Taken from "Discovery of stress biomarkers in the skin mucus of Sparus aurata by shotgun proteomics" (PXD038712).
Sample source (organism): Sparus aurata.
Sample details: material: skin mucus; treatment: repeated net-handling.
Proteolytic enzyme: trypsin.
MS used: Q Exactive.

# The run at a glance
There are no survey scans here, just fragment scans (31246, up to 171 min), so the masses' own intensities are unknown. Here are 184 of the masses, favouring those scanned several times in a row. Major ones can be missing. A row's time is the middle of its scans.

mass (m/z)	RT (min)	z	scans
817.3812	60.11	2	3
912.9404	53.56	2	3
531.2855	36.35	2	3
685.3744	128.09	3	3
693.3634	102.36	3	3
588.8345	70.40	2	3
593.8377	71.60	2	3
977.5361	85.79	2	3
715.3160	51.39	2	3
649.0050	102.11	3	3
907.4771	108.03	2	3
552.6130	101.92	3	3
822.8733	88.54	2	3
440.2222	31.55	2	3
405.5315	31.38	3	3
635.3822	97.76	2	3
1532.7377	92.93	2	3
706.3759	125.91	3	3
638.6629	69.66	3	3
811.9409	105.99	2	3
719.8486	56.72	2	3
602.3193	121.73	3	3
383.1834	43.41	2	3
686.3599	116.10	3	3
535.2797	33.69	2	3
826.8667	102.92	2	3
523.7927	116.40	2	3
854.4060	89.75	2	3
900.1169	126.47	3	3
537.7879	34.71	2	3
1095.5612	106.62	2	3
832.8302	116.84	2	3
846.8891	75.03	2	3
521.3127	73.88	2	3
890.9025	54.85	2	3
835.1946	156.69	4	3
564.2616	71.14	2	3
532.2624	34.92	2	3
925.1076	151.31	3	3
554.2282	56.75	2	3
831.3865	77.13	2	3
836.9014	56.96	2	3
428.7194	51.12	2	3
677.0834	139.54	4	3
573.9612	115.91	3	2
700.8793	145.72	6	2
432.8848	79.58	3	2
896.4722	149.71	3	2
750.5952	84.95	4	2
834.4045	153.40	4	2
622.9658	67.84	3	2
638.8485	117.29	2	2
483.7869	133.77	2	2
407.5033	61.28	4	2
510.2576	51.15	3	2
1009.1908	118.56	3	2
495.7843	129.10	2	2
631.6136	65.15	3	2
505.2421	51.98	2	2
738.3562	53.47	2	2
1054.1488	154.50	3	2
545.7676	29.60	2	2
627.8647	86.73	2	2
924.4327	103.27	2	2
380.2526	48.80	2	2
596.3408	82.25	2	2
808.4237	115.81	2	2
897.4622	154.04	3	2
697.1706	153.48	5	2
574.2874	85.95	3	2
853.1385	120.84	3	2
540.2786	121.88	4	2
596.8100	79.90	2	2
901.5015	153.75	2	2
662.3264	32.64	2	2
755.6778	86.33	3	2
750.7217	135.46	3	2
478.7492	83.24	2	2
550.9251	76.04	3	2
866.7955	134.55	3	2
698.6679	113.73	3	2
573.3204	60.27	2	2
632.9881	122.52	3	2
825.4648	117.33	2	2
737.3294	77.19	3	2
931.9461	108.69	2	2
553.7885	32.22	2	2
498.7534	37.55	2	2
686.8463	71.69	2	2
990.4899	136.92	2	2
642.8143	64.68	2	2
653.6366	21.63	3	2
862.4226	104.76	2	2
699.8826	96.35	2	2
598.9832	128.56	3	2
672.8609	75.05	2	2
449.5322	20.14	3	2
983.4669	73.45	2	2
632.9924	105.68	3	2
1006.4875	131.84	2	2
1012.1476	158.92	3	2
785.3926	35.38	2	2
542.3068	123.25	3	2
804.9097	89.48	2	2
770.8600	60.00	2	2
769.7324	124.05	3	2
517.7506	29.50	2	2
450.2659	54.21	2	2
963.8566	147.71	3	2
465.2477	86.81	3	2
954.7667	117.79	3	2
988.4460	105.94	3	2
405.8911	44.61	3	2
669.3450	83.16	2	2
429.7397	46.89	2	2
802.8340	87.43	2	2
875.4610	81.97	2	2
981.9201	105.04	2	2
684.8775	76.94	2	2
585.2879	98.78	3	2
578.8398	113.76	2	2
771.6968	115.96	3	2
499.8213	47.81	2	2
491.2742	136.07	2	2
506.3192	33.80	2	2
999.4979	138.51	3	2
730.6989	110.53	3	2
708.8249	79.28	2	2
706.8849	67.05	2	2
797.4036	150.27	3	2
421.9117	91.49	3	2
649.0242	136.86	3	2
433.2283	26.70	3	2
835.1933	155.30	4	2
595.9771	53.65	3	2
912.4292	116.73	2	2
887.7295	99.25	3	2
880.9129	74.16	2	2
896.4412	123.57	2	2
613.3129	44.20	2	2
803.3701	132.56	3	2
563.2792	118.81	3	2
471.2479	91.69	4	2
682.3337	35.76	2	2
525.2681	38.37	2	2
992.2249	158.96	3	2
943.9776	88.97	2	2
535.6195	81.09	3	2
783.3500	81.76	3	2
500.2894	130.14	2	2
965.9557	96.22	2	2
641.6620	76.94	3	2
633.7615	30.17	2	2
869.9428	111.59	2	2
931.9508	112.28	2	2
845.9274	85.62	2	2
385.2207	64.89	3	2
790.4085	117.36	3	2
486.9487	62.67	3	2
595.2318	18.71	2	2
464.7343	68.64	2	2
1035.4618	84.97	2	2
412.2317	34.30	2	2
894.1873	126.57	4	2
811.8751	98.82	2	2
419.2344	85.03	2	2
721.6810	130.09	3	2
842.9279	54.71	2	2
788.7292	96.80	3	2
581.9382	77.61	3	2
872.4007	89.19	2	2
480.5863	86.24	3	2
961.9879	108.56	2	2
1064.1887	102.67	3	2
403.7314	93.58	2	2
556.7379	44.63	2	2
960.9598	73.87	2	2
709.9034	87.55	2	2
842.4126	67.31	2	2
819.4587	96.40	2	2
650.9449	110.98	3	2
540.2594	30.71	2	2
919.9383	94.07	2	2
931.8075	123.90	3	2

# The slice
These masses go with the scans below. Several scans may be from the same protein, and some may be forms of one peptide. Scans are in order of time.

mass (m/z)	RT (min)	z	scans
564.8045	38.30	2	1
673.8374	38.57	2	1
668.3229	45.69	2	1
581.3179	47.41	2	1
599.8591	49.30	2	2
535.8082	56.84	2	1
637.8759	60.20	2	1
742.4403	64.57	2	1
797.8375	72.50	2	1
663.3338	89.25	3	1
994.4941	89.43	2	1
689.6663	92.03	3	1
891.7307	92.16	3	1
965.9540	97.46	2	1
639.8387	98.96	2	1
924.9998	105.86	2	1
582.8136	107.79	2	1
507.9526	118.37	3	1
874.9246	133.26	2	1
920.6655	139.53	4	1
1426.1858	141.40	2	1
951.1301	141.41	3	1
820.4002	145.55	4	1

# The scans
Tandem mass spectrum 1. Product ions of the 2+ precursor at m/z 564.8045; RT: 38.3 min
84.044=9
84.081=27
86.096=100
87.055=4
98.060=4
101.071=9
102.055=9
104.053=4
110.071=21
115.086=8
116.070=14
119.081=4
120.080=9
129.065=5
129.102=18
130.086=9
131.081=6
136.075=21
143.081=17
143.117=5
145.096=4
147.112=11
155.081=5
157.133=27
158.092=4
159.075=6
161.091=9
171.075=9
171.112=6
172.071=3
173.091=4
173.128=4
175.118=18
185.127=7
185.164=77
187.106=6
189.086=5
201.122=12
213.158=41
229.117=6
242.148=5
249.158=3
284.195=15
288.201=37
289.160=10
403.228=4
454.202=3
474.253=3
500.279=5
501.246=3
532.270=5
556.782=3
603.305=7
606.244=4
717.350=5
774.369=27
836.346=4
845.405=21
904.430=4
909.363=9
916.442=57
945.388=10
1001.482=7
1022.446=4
Interpreted peaks:
175.118,y1
288.201,y2
403.228,y3
532.270,y4
603.305,y5
717.350,y6
774.369,y7
845.405,y8
916.442,y9
213.158,b2
284.195,b3
158.092,y1-NH3
185.164,a2
101.071,int AG-CO
115.086,int AA-CO
129.065,int AG
143.081,int AA
143.117,int VA-CO
171.112,int VA
172.071,int GN
201.122,int DL-CO
229.117,int DL
242.148,int VAA
84.044,imm. E-H2O
86.096,imm. L/I
87.055,imm. N
102.055,imm. E
Candidate sequences: {"LVAAGNAEDLR": 0.99}
Protein: Carnitine O-palmitoyltransferase 2, mitochondrial (CPT2, A0A671UYL3)

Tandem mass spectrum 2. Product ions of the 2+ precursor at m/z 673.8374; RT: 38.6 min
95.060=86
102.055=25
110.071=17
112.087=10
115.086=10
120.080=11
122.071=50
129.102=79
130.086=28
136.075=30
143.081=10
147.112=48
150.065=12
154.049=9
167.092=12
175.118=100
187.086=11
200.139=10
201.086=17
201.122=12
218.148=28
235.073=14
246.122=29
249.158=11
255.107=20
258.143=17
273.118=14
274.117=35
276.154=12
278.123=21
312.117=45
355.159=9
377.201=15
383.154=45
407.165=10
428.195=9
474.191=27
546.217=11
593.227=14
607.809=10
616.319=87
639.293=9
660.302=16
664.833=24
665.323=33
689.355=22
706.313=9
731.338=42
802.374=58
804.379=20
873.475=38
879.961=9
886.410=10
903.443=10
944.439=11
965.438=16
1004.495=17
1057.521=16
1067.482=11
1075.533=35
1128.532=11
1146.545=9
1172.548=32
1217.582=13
Interpreted peaks:
175.118,y1
689.355,y6
873.475,y8
1075.533,y10
616.319,y11^2
474.191,b4
944.439,b9
1057.521,b10
1172.548,b11
273.118,y2-NH3
607.809,y11-NH3^2
255.107,b2-NH3
428.195,b8-H2O^2
664.833,p-H2O^2
665.323,p-NH3^2
112.087,imm. R-NH3
Candidate sequences: {"DRSDALNTAIDR": 0.99}
Protein: Catenin alpha-1 (ctnna1, A0A671TZE5)

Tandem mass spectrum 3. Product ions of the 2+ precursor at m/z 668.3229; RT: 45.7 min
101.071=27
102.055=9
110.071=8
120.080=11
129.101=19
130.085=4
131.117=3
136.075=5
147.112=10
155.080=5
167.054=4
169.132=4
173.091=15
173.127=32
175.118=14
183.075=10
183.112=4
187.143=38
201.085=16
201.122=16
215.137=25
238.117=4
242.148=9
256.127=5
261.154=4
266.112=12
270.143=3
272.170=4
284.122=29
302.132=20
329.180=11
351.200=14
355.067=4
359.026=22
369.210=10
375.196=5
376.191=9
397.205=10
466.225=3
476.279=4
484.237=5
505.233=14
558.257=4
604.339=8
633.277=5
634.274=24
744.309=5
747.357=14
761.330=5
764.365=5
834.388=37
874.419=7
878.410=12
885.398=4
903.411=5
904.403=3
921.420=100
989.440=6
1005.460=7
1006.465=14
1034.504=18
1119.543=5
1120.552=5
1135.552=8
Interpreted peaks:
175.118,y1
376.191,y3
505.233,y4
634.274,y5
747.357,y6
834.388,y7
921.420,y8
1034.504,y9
1135.552,y10
201.085,b2
302.132,b3
903.411,y8-H2O
183.075,b2-H2O
284.122,b3-H2O
397.205,b4-H2O
484.237,b5-H2O
102.055,a1
173.091,a2
173.127,int IS-CO
183.112,int IS-H2O
187.143,int TI-CO
201.122,int IS
215.137,int TI
Candidate sequences: {"EATISSLEESNR": 0.99}
Protein: Rho-associated protein kinase 2 (ROCK2, A0A671WEK3)

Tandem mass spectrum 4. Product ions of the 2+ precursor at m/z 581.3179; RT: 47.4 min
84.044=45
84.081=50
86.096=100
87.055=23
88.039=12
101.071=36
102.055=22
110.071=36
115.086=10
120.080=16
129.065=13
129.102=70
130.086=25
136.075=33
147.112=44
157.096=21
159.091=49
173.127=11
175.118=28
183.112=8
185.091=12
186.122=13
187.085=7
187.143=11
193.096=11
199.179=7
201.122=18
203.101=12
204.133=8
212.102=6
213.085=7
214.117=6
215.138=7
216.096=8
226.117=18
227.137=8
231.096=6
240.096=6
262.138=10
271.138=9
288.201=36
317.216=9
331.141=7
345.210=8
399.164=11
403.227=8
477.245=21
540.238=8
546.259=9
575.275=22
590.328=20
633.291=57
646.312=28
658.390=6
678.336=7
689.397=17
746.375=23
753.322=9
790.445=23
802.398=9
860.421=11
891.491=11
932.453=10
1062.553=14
Interpreted peaks:
147.112,y1
317.216,y3
477.245,y4
590.328,y5
689.397,y6
790.445,y7
891.491,y8
1062.553,y10
157.096,b2
271.138,b3
130.086,y1-NH3
129.102,a2
331.141,int IC(+57.02)G
84.081,imm. K-NH3
86.096,imm. L/I
87.055,imm. N
Candidate sequences: {"VGNTTVIC(+57.02)GIK": 0.99}
Protein: Ribosomal RNA-processing protein 43 (EXOSC8, A0A671WR26)

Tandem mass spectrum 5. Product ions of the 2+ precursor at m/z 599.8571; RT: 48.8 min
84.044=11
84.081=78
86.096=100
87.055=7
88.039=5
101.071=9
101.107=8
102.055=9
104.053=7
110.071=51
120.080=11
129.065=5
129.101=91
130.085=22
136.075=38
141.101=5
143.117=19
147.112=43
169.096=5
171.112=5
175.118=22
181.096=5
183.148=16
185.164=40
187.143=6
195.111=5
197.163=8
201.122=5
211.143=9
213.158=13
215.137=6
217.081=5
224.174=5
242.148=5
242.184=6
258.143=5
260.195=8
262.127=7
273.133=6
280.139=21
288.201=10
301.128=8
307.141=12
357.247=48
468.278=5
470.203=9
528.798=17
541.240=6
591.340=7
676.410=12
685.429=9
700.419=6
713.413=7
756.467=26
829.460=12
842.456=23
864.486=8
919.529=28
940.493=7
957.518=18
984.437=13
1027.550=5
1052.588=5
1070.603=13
Interpreted peaks:
147.112,y1
260.195,y2
357.247,y3
700.419,y6
829.460,y7
957.518,y8
1070.603,y9
242.184,b2
713.413,b6
842.456,b7
1052.588,b9
129.101,y1-H2O
130.085,y1-NH3
468.278,y4-H2O
940.493,y8-NH3
224.174,b2-H2O
101.107,a1
591.340,p-NH3^2
84.044,imm. E-H2O
84.081,imm. K-NH3
86.096,imm. L/I
101.071,imm. Q
102.055,imm. E
Candidate sequences: {"KLQETLEPLK": 0.99}
Protein: Uncharacterized protein (A0A671W8I2)

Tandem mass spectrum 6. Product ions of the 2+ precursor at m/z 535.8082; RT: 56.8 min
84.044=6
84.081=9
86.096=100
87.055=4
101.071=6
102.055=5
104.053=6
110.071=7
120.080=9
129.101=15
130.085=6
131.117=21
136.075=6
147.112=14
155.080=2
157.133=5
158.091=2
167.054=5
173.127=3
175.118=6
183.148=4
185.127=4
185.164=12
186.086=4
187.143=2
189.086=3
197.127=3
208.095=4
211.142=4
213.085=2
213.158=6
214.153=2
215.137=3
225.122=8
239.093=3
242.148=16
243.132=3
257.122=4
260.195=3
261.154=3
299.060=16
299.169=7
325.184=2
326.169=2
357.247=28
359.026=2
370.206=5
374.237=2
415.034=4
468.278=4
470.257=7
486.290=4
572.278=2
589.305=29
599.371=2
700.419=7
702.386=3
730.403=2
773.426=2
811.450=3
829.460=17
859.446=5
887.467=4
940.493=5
Against scan 5, the neutral mass is about 128.10 Da lighter. The peaks in common include scan 5's y1, y2, y3, y6 and y7.
Interpreted peaks:
147.112,y1
260.195,y2
357.247,y3
486.290,y4
599.371,y5
700.419,y6
829.460,y7
242.148,b2
129.101,y1-H2O
130.085,y1-NH3
468.278,y4-H2O
811.450,y7-H2O
940.493,y8-NH3
470.257,y8-H2O^2
225.122,b2-NH3
214.153,a2
183.148,int PL-CO
187.143,int TL-CO
197.127,int TL-H2O
211.142,int PL
215.137,int TL
243.132,int LE
84.044,imm. E-H2O
84.081,imm. K-NH3
86.096,imm. L/I
101.071,imm. Q
102.055,imm. E
Candidate sequences: {"LQETLEPLK": 0.99}
Protein: Uncharacterized protein (A0A671W8I2)

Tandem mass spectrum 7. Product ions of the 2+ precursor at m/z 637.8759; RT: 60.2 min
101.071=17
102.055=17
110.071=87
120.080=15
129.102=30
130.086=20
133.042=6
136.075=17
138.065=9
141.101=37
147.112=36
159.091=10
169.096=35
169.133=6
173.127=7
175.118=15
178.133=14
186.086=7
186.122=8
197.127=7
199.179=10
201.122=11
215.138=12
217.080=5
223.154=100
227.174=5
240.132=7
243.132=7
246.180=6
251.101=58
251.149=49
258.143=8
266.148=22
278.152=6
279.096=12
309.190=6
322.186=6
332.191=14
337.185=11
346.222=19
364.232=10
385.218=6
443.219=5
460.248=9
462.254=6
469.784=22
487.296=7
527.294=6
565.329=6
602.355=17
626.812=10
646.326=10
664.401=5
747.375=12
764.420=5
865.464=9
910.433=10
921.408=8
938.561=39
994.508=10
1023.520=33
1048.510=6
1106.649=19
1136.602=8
Interpreted peaks:
147.112,y1
938.561,y9
469.784,y9^2
1106.649,y11
602.355,y12^2
169.096,b2
266.148,b3
337.185,b4
129.102,y1-H2O
130.086,y1-NH3
258.143,y2-NH3
141.101,a2
309.190,a4
565.329,int PPTGLV
101.071,imm. Q
Candidate sequences: {"APPAPPTGLVVQK": 0.90}
Protein: Uncharacterized protein (A0A671W8I2)

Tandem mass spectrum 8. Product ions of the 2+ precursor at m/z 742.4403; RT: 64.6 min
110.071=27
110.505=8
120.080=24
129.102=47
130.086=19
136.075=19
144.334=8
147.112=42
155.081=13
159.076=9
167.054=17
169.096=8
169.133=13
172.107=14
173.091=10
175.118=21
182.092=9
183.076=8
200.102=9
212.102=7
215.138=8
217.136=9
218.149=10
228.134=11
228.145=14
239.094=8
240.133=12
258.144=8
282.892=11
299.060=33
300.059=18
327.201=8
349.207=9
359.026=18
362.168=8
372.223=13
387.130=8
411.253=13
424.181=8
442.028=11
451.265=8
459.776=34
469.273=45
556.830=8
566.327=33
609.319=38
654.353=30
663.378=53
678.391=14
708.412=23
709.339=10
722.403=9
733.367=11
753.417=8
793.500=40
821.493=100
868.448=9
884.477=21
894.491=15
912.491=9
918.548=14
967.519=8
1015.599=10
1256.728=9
Interpreted peaks:
147.112,y1
218.149,y2
372.223,y4
469.273,y5
566.327,y6
663.378,y7
1256.728,y14
228.145,b2
708.412,b8
821.493,b9
411.253,b9^2
918.548,b10
459.776,b10^2
1015.599,b11
556.830,b12^2
129.102,y1-H2O
130.086,y1-NH3
258.144,y3-NH3
451.265,b10-NH3^2
793.500,a9
155.081,int PG
228.134,int GGL
Candidate sequences: {"ARPVGGGLLPPPPGAK": 0.99}
Protein: NECAP endocytosis associated 2 (NECAP2, A0A671THZ0)
Another precursor seems to contribute: QASATMTALPYTTK [z=2] - b2 200.102, y3 349.207, y5 609.319, y6 722.403, y8 894.491

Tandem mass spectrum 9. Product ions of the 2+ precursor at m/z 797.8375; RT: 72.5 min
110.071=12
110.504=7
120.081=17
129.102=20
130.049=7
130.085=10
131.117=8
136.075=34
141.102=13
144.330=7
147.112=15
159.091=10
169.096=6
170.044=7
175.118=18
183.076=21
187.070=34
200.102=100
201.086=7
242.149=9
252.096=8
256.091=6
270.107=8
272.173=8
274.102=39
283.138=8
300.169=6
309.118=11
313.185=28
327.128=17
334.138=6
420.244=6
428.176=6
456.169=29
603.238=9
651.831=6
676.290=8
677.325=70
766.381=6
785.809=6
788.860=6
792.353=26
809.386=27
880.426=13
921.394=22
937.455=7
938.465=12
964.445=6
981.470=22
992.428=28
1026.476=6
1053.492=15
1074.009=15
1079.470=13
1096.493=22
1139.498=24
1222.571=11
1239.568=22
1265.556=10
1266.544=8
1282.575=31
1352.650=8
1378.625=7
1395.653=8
Interpreted peaks:
147.112,y1
420.244,y4
677.325,y6
792.353,y7
921.394,y8
992.428,y9
1139.498,y10
183.076,b2
270.107,b3
327.128,b4
456.169,b5
603.238,b6
129.102,y1-H2O
130.085,y1-NH3
252.096,b3-H2O
309.118,b4-H2O
428.176,a5
256.091,int SGE-H2O
274.102,int SGE
334.138,int GEF
120.081,imm. F
Candidate sequences: {"(-17.03)-QASGEFAEDPC(+57.02)SSVK": 0.99}
Protein: Catenin alpha-1 (ctnna1, A0A671TZE5)

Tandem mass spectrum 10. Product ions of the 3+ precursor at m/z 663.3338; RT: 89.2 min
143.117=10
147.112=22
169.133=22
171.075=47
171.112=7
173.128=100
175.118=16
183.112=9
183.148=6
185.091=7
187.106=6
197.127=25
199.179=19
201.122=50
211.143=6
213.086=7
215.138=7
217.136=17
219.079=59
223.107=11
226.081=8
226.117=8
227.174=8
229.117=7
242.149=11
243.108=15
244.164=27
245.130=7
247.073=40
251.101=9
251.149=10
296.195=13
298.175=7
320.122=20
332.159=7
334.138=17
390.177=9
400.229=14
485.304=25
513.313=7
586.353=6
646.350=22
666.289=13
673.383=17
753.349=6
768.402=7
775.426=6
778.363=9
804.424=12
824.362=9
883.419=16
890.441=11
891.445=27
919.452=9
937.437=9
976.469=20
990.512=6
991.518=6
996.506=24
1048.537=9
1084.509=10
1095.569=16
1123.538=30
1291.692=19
Interpreted peaks:
147.112,y1
244.164,y2
768.402,y7
883.419,y8
996.506,y9
1095.569,y10
1291.692,y12
646.350,y12^2
247.073,b2
219.079,a2
296.195,int PVV
298.175,int TPV
Candidate sequences: {"DMVSYTPVVLDTNTAHPK": 0.90}
Protein: Uncharacterized protein (A0A671W8I2)

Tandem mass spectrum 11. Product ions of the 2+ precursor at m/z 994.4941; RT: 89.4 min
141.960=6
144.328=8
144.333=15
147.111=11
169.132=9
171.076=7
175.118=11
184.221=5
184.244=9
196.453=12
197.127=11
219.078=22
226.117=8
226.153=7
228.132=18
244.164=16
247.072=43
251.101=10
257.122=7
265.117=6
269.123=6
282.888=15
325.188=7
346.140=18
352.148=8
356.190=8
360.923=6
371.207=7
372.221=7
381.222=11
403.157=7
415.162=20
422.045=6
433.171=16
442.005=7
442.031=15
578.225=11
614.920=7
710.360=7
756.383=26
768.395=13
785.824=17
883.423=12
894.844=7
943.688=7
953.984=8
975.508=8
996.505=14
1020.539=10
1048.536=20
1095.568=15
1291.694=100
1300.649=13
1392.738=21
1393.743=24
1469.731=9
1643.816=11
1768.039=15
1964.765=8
Same neutral mass as scan 10, in a different charge state and at about the same time. Recurring here: that scan's b2, y1, y2, y7, y8, y9, y10 and y12.
Interpreted peaks:
147.111,y1
244.164,y2
381.222,y3
768.395,y7
883.423,y8
996.505,y9
1095.568,y10
1291.694,y12
1392.738,y13
247.072,b2
346.140,b3
433.171,b4
226.153,y2-H2O
415.162,b4-H2O
578.225,b5-H2O
219.078,a2
169.132,int PV-CO
197.127,int PV
251.101,int SY
265.117,int YT
352.148,int SYT
1393.743,y13 isotope
Candidate sequences: {"DMVSYTPVVLDTNTAHPK": 0.99}
Protein: Uncharacterized protein (A0A671W8I2)

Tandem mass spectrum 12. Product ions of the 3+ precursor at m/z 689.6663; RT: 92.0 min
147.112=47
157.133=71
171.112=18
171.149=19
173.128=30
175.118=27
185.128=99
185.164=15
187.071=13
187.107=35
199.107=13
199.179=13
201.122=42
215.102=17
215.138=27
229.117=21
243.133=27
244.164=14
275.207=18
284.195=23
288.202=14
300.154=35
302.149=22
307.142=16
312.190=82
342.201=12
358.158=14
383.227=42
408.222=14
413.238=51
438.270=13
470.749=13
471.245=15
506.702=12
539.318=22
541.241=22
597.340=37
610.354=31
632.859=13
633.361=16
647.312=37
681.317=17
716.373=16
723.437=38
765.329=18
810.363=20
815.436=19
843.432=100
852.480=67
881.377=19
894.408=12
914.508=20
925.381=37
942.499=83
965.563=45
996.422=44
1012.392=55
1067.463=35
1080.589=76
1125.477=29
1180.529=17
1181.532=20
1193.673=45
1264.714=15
Interpreted peaks:
147.112,y1
307.142,y2
541.241,y4
765.329,y6
1012.392,y8
506.702,y8^2
1125.477,y9
215.102,b2
647.312,b5
843.432,b7
942.499,b8
187.107,a2
815.436,a7
914.508,a8
Candidate sequences: {"DVFREPVVLSC(+57.02)SHSFC(+57.02)K": 0.99}
Protein: Uncharacterized protein (A0A671W8I2)
Another precursor seems to contribute: LALDIEIATYKK [z=2] - b2 185.128, y2 275.207, b4 413.238, y3 438.270, y4 539.318, y5 610.354, y6 723.437, y7 852.480, y8 965.563, y9 1080.589, y10 1193.673, y11 1264.714

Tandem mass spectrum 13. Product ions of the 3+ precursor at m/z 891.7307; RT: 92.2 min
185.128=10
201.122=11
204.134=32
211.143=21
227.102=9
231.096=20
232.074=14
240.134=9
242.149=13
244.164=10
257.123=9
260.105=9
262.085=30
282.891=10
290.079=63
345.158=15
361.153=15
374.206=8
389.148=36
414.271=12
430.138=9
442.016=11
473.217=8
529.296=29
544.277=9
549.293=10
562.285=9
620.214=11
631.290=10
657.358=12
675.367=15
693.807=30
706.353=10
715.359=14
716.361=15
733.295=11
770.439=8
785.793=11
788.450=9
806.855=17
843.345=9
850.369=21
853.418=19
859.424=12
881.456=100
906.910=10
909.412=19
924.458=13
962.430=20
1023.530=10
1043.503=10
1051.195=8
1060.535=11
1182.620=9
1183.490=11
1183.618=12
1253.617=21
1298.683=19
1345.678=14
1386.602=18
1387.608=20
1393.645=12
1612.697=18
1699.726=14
Interpreted peaks:
204.134,y2
529.296,y5
909.412,y8
1386.602,y12
693.807,y12^2
1612.697,y14
806.855,y14^2
1699.726,y15
850.369,y15^2
906.910,y16^2
290.079,b2
389.148,b3
620.214,b5
733.295,b6
962.430,y17-NH3^2
843.345,b7-H2O
262.085,a2
361.153,a3
345.158,int C(+57.02)AI
374.206,int YPL
473.217,int C(+57.02)AIQ
1387.608,y12 isotope
Candidate sequences: {"C(+57.02)EVC(+57.02)AIQLSPEPNEHGC(+57.02)YPLDGK": 0.99}
Protein: Filamin binding LIM protein 1 (FBLIM1, A0A671YM98)

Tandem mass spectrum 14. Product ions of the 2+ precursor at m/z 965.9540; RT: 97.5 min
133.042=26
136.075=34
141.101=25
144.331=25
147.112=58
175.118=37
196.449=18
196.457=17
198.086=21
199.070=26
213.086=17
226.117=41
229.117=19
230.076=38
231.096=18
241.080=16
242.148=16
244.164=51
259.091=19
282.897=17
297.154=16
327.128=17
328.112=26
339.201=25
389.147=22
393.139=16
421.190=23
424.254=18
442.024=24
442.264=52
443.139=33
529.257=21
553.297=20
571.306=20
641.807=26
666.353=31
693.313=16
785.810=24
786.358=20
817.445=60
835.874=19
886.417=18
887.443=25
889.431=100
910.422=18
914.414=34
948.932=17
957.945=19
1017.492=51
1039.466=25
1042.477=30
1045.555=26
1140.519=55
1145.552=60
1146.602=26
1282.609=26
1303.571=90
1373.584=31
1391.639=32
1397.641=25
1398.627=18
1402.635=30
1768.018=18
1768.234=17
Interpreted peaks:
175.118,y1
693.313,y5
889.431,y7
1017.492,y8
1145.552,y9
1282.609,y10
641.807,y10^2
1397.641,y11
835.874,y13^2
421.190,b3
786.358,b6
914.414,b7
1042.477,b8
1398.627,b11
886.417,a7
389.147,int C(+57.02)LD
133.042,imm. C(cam)
Candidate sequences: {"LFC(+57.02)LDHQQPVC(+57.02)VVC(+57.02)R": 0.99}
Protein: Uncharacterized protein (A0A671W8I2)

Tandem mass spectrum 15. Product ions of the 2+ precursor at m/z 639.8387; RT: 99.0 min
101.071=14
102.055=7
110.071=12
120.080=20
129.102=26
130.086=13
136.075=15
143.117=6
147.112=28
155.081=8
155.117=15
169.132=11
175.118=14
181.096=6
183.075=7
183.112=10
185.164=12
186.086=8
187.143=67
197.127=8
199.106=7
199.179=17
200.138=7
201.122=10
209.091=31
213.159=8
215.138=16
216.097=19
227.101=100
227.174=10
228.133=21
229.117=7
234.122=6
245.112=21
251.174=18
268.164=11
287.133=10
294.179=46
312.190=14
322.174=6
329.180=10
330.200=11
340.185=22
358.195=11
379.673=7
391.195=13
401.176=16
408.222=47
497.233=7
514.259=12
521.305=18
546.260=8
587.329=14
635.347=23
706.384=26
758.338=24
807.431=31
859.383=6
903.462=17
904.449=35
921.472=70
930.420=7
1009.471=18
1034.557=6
Interpreted peaks:
147.112,y1
294.179,y2
408.222,y3
521.305,y4
635.347,y5
706.384,y6
807.431,y7
921.472,y8
1034.557,y9
245.112,b2
358.195,b3
129.102,y1-H2O
130.086,y1-NH3
391.195,y3-NH3
903.462,y8-H2O
904.449,y8-NH3
227.101,b2-H2O
340.185,b3-H2O
330.200,a3
186.086,int AN
187.143,int TI-CO
197.127,int TI-H2O
200.138,int IN-CO
215.138,int TI
216.097,int NT
228.133,int IN
287.133,int NTA
329.180,int TIN
401.176,int NTAN
120.080,imm. F
Candidate sequences: {"(+42.01)-TTINTANINFK": 0.99}
Protein: Catenin alpha-1 (ctnna1, A0A671TZE5)
Another precursor seems to contribute: LIAEPVPGIVATPDEGNAR [z=3] - y1 175.118, b2 227.174, y5 546.260, y7 758.338, y8 859.383, y9 930.420

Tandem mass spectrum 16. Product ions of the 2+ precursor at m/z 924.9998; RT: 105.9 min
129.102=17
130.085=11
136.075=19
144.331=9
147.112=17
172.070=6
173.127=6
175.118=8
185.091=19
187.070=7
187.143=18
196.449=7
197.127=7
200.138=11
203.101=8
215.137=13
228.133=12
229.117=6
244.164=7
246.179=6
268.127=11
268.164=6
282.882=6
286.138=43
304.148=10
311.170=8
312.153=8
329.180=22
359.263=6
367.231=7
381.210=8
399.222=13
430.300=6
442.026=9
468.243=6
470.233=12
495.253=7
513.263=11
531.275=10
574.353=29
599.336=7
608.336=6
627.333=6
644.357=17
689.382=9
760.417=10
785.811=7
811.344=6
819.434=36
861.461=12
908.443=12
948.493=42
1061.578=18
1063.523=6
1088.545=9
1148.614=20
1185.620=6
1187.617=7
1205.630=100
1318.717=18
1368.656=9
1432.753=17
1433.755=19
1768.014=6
Interpreted peaks:
147.112,y1
246.179,y2
359.263,y3
430.300,y4
574.353,y6
689.382,y7
760.417,y8
861.461,y9
948.493,y10
1061.578,y11
1148.614,y12
1205.630,y13
1318.717,y14
1432.753,y15
203.101,b2
304.148,b3
531.275,b5
644.357,b6
129.102,y1-H2O
130.085,y1-NH3
1187.617,y13-H2O
185.091,b2-H2O
286.138,b3-H2O
399.222,b4-H2O
513.263,b5-H2O
627.333,b6-NH3
187.070,int AD
187.143,int TL-CO
197.127,int TL-H2O
200.138,int LN-CO
215.137,int TL
228.133,int LN
311.170,int TLN-H2O
329.180,int TLN
1433.755,y15 isotope
Candidate sequences: {"TTTLNIGSISTADGSALVK": 0.99}
Protein: Ribosomal RNA-processing protein 43 (EXOSC8, A0A671WR26)

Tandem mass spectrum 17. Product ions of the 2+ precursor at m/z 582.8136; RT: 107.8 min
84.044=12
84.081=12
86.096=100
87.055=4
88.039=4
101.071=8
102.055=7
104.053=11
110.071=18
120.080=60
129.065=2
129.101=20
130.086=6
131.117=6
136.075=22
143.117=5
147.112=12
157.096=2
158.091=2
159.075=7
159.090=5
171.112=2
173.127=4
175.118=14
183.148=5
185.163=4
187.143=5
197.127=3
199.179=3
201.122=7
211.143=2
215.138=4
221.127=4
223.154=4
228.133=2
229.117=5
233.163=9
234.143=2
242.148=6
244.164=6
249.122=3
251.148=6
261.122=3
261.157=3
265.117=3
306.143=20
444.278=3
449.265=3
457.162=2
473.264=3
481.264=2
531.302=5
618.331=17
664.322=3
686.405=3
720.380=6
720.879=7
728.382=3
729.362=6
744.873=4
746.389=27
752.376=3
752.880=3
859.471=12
Interpreted peaks:
175.118,y1
531.302,y4
618.331,y5
746.389,y6
859.471,y7
159.075,b2
306.143,b3
158.091,y1-NH3
728.382,y6-H2O
729.362,y6-NH3
143.117,int GL-CO
171.112,int GL
233.163,int FI-CO
242.148,int IQ
261.157,int FI
84.044,imm. Q-NH3
86.096,imm. L/I
101.071,imm. Q
120.080,imm. F
159.090,imm. W
Candidate sequences: {"TGFIQSGLWR": 0.99}
Protein: Uncharacterized protein (A0A671W8I2)

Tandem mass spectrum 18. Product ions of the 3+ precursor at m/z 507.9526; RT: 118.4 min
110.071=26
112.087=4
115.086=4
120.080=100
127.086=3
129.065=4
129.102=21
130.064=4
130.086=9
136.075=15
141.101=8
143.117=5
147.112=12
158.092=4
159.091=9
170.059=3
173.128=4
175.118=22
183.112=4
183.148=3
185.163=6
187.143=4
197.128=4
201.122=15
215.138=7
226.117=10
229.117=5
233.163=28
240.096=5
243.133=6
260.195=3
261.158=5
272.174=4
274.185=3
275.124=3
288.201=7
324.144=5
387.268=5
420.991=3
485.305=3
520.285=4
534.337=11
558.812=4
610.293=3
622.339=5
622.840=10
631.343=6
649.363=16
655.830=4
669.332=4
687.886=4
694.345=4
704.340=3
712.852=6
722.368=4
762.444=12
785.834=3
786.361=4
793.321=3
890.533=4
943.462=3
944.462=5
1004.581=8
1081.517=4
Interpreted peaks:
175.118,y1
274.185,y2
387.268,y3
534.337,y4
649.363,y5
762.444,y6
890.533,y7
1004.581,y8
631.343,y10^2
687.886,y11^2
261.158,b2
158.092,y1-NH3
622.339,y10-H2O^2
233.163,a2
201.122,int LD-CO
215.138,int LE-CO
229.117,int LD
243.133,int LE
112.087,imm. R-NH3
120.080,imm. F
Candidate sequences: {"FLEQNKLDFIVR": 0.99}
Protein: Serine/threonine-protein phosphatase (PPP5C, A0A671WSR5)

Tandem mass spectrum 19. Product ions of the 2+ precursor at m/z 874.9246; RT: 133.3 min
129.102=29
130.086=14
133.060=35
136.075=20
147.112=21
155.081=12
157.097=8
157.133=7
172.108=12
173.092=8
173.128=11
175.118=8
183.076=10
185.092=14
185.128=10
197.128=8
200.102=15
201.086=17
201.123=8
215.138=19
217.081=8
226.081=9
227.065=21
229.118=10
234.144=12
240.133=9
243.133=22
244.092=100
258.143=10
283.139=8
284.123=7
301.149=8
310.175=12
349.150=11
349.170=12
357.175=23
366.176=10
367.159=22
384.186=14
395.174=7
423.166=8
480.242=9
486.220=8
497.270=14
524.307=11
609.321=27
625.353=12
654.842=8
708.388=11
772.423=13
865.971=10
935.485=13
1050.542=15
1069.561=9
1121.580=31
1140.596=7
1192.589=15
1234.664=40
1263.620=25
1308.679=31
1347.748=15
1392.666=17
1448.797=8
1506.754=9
Interpreted peaks:
147.112,y1
310.175,y2
524.307,y4
625.353,y5
772.423,y6
935.485,y7
1192.589,y9
1263.620,y10
1392.666,y11
244.092,b2
357.175,b3
486.220,b4
129.102,y1-H2O
130.086,y1-NH3
226.081,b2-H2O
227.065,b2-NH3
136.075,imm. Y
Candidate sequences: {"DQLEAEQYFTTLYK": 0.99}
Protein: Rho-associated protein kinase 2 (ROCK2, A0A671WEK3)

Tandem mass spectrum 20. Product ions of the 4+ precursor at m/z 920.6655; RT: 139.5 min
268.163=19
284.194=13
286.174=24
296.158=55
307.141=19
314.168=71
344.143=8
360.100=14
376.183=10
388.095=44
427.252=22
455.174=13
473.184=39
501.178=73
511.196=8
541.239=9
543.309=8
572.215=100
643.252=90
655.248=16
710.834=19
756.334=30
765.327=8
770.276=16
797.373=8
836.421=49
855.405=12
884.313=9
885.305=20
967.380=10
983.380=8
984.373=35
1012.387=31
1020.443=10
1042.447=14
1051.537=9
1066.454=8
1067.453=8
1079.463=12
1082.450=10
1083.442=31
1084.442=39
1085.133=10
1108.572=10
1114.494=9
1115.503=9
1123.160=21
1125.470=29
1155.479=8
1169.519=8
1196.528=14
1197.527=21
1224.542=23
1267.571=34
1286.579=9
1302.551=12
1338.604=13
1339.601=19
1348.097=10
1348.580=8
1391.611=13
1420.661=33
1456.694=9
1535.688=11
Interpreted peaks:
307.141,y2
541.239,y4
765.327,y6
1012.387,y8
1125.470,y9
1224.542,y10
1420.661,y12
710.834,y12^2
1535.688,y13
1169.519,y19^2
1267.571,y21^2
1085.133,y27^3
314.168,b3
427.252,b4
296.158,b3-H2O
286.174,a3
344.143,int DDL
360.100,int EDD
473.184,int LEDD
Candidate sequences: {"(+42.01)-ASILEDDLSC(+57.02)PVC(+57.02)HDVYKDPVVLSC(+57.02)SHSFC(+57.02)K": 0.90}
Protein: a variant or close relative of Uncharacterized protein (A0A671W8I2)
Another precursor seems to contribute: IDFYFDENPYFENK [z=2] - b3 376.183, y6 797.373, y9 1155.479, y10 1302.551

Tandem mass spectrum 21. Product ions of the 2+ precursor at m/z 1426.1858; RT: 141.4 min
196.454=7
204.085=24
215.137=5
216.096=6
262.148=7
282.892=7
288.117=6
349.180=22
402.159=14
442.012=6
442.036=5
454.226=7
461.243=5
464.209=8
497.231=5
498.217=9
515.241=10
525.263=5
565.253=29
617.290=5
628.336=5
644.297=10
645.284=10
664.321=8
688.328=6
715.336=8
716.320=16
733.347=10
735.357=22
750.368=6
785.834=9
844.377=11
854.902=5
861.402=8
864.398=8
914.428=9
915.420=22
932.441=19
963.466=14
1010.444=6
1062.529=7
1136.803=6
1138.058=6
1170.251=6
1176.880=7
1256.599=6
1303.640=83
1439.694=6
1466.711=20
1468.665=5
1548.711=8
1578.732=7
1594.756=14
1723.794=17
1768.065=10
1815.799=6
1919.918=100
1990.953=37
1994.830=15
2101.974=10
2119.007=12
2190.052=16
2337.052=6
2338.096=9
Interpreted peaks:
262.148,y2
349.180,y3
464.209,y4
565.253,y5
664.321,y6
735.357,y7
864.398,y8
963.466,y9
1062.529,y10
1303.640,y13
1466.711,y14
1594.756,y15
1723.794,y16
1919.918,y18
1990.953,y19
2119.007,y20
2190.052,y21
216.096,b2
402.159,b4
515.241,b5
733.347,b7
861.402,b8
932.441,b9
1548.711,b14
2101.974,y20-NH3
497.231,b5-H2O
498.217,b5-NH3
644.297,b6-H2O
645.284,b6-NH3
715.336,b7-H2O
716.320,b7-NH3
844.377,b8-NH3
914.428,b9-H2O
915.420,b9-NH3
288.117,int TGE
454.226,int PVEQ
617.290,int PVEQY
Candidate sequences: {"NTGELFAQAPVEQYPGSVVEAVTDSSR": 0.99}
Protein: NECAP endocytosis associated 2 (NECAP2, A0A671THZ0)

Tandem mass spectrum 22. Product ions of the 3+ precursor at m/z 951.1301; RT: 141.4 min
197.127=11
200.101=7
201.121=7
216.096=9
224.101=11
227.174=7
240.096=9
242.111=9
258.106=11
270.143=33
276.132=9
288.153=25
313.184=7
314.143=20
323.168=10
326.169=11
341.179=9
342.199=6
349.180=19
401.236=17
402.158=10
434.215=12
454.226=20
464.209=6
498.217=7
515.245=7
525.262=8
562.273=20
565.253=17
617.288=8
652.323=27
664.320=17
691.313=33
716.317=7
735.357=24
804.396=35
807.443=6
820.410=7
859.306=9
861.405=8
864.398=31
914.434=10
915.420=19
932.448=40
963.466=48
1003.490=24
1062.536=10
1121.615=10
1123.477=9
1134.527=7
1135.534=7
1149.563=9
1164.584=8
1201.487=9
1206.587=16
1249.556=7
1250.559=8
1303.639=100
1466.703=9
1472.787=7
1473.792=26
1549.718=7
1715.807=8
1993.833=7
Same neutral mass as scan 21, in a different charge state and at about the same time. Recurring here: scan 21's y5, y6, y7, y8, y9, y10, y13 and y14.
Interpreted peaks:
349.180,y3
464.209,y4
565.253,y5
664.320,y6
735.357,y7
864.398,y8
963.466,y9
1062.536,y10
1149.563,y11
1206.587,y12
1303.639,y13
652.323,y13^2
1466.703,y14
216.096,b2
402.158,b4
515.245,b5
861.405,b8
932.448,b9
498.217,b5-NH3
716.317,b7-NH3
914.434,b9-H2O
915.420,b9-NH3
197.127,int PV
200.101,int AQ
201.121,int VT
224.101,int PGS-H2O
240.096,int EQ-H2O
242.111,int PGS
258.106,int EQ
326.169,int PVE
341.179,int PGSV
454.226,int PVEQ
617.288,int PVEQY
Candidate sequences: {"NTGELFAQAPVEQYPGSVVEAVTDSSR": 0.99}
Protein: NECAP endocytosis associated 2 (NECAP2, A0A671THZ0)

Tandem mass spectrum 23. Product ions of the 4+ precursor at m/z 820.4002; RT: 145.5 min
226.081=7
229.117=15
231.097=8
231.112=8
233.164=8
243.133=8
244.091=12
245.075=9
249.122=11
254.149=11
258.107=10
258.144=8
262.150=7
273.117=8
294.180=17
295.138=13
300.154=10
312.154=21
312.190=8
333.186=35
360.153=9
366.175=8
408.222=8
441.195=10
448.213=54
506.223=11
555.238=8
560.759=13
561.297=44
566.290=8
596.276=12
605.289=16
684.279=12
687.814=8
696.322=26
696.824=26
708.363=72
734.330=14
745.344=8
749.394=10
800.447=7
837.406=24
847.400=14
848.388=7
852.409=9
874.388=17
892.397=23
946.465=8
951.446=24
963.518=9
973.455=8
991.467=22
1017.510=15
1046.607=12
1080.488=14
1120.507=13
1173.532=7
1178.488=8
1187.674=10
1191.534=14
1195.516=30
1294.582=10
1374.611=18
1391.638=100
Interpreted peaks:
262.150,y2
333.186,y3
448.213,y4
561.297,y5
708.363,y6
837.406,y7
951.446,y8
1080.488,y9
1195.516,y10
1294.582,y11
1391.638,y12
696.322,y12^2
249.122,b2
506.223,b4
605.289,b5
734.330,b6
892.397,b8
991.467,b9
1120.507,b10
1178.488,y10-NH3
1374.611,y12-NH3
687.814,y12-NH3^2
231.112,b2-H2O
360.153,b3-H2O
874.388,b8-H2O
973.455,b9-H2O
1173.532,b11-H2O
226.081,int EN-H2O
229.117,int VE
231.097,int TE
244.091,int EN
245.075,int DE
258.107,int EQ
258.144,int SAV
273.117,int SAN
294.180,int PTL-H2O
300.154,int AVE
312.154,int PVD
312.190,int PTL
441.195,int PVDE
555.238,int PVDEN
684.279,int PVDENE
696.824,y12^2 isotope
Candidate sequences: {"FTEQVESAVEALSANPTLPVDENEFIDASR": 0.99}
Protein: Catenin alpha-1 (ctnna1, A0A671TZE5)

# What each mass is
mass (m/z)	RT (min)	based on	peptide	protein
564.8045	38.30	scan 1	LVAAGNAEDLR	CPT2
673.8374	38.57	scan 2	DRSDALNTAIDR	ctnna1
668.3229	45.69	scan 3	EATISSLEESNR	ROCK2
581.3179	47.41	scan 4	VGNTTVIC(+57.02)GIK	EXOSC8
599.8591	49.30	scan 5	KLQETLEPLK	Uncharacterized protein (A0A671W8I2)
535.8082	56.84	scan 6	LQETLEPLK	Uncharacterized protein (A0A671W8I2)
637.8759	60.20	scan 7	APPAPPTGLVVQK	Uncharacterized protein (A0A671W8I2)
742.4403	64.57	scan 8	ARPVGGGLLPPPPGAK	NECAP2
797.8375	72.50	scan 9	(-17.03)-QASGEFAEDPC(+57.02)SSVK	ctnna1
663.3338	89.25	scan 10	DMVSYTPVVLDTNTAHPK	Uncharacterized protein (A0A671W8I2)
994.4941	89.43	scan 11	DMVSYTPVVLDTNTAHPK	Uncharacterized protein (A0A671W8I2)
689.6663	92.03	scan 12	DVFREPVVLSC(+57.02)SHSFC(+57.02)K	Uncharacterized protein (A0A671W8I2)
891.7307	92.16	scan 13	C(+57.02)EVC(+57.02)AIQLSPEPNEHGC(+57.02)YPLDGK	FBLIM1
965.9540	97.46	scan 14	LFC(+57.02)LDHQQPVC(+57.02)VVC(+57.02)R	Uncharacterized protein (A0A671W8I2)
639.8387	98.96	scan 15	(+42.01)-TTINTANINFK	ctnna1
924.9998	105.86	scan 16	TTTLNIGSISTADGSALVK	EXOSC8
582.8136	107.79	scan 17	TGFIQSGLWR	Uncharacterized protein (A0A671W8I2)
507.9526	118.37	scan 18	FLEQNKLDFIVR	PPP5C
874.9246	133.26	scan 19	DQLEAEQYFTTLYK	ROCK2
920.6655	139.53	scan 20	(+42.01)-ASILEDDLSC(+57.02)PVC(+57.02)HDVYKDPVVLSC(+57.02)SHSFC(+57.02)K	a variant or close relative of Uncharacterized protein (A0A671W8I2)
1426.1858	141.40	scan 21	NTGELFAQAPVEQYPGSVVEAVTDSSR	NECAP2
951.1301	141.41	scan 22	NTGELFAQAPVEQYPGSVVEAVTDSSR	NECAP2
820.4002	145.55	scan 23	FTEQVESAVEALSANPTLPVDENEFIDASR	ctnna1

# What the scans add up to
- Scans 2, 9, 15 and 23: 4 peptides of Catenin alpha-1 (ctnna1, A0A671TZE5). These scans cover residues 70-80, 174-188, 427-438 and 655-684 of its 975 residues.
- Scans 3 and 19: 2 peptides of Rho-associated protein kinase 2 (ROCK2, A0A671WEK3). These scans cover residues 857-870 and 958-969 of its 1488 residues.
- Scans 4 and 16: 2 peptides of Ribosomal RNA-processing protein 43 (EXOSC8, A0A671WR26). These scans cover residues 34-63 of its 275 residues.
- Scans 5, 6, 7, 10, 11, 12, 14, 17 and 20: 8 peptides of Uncharacterized protein (A0A671W8I2) or of its close relatives.
- Scans 8, 21 and 22: 2 peptides of NECAP endocytosis associated 2 (NECAP2, A0A671THZ0). These scans cover residues 64-90 and 176-191 of its 255 residues.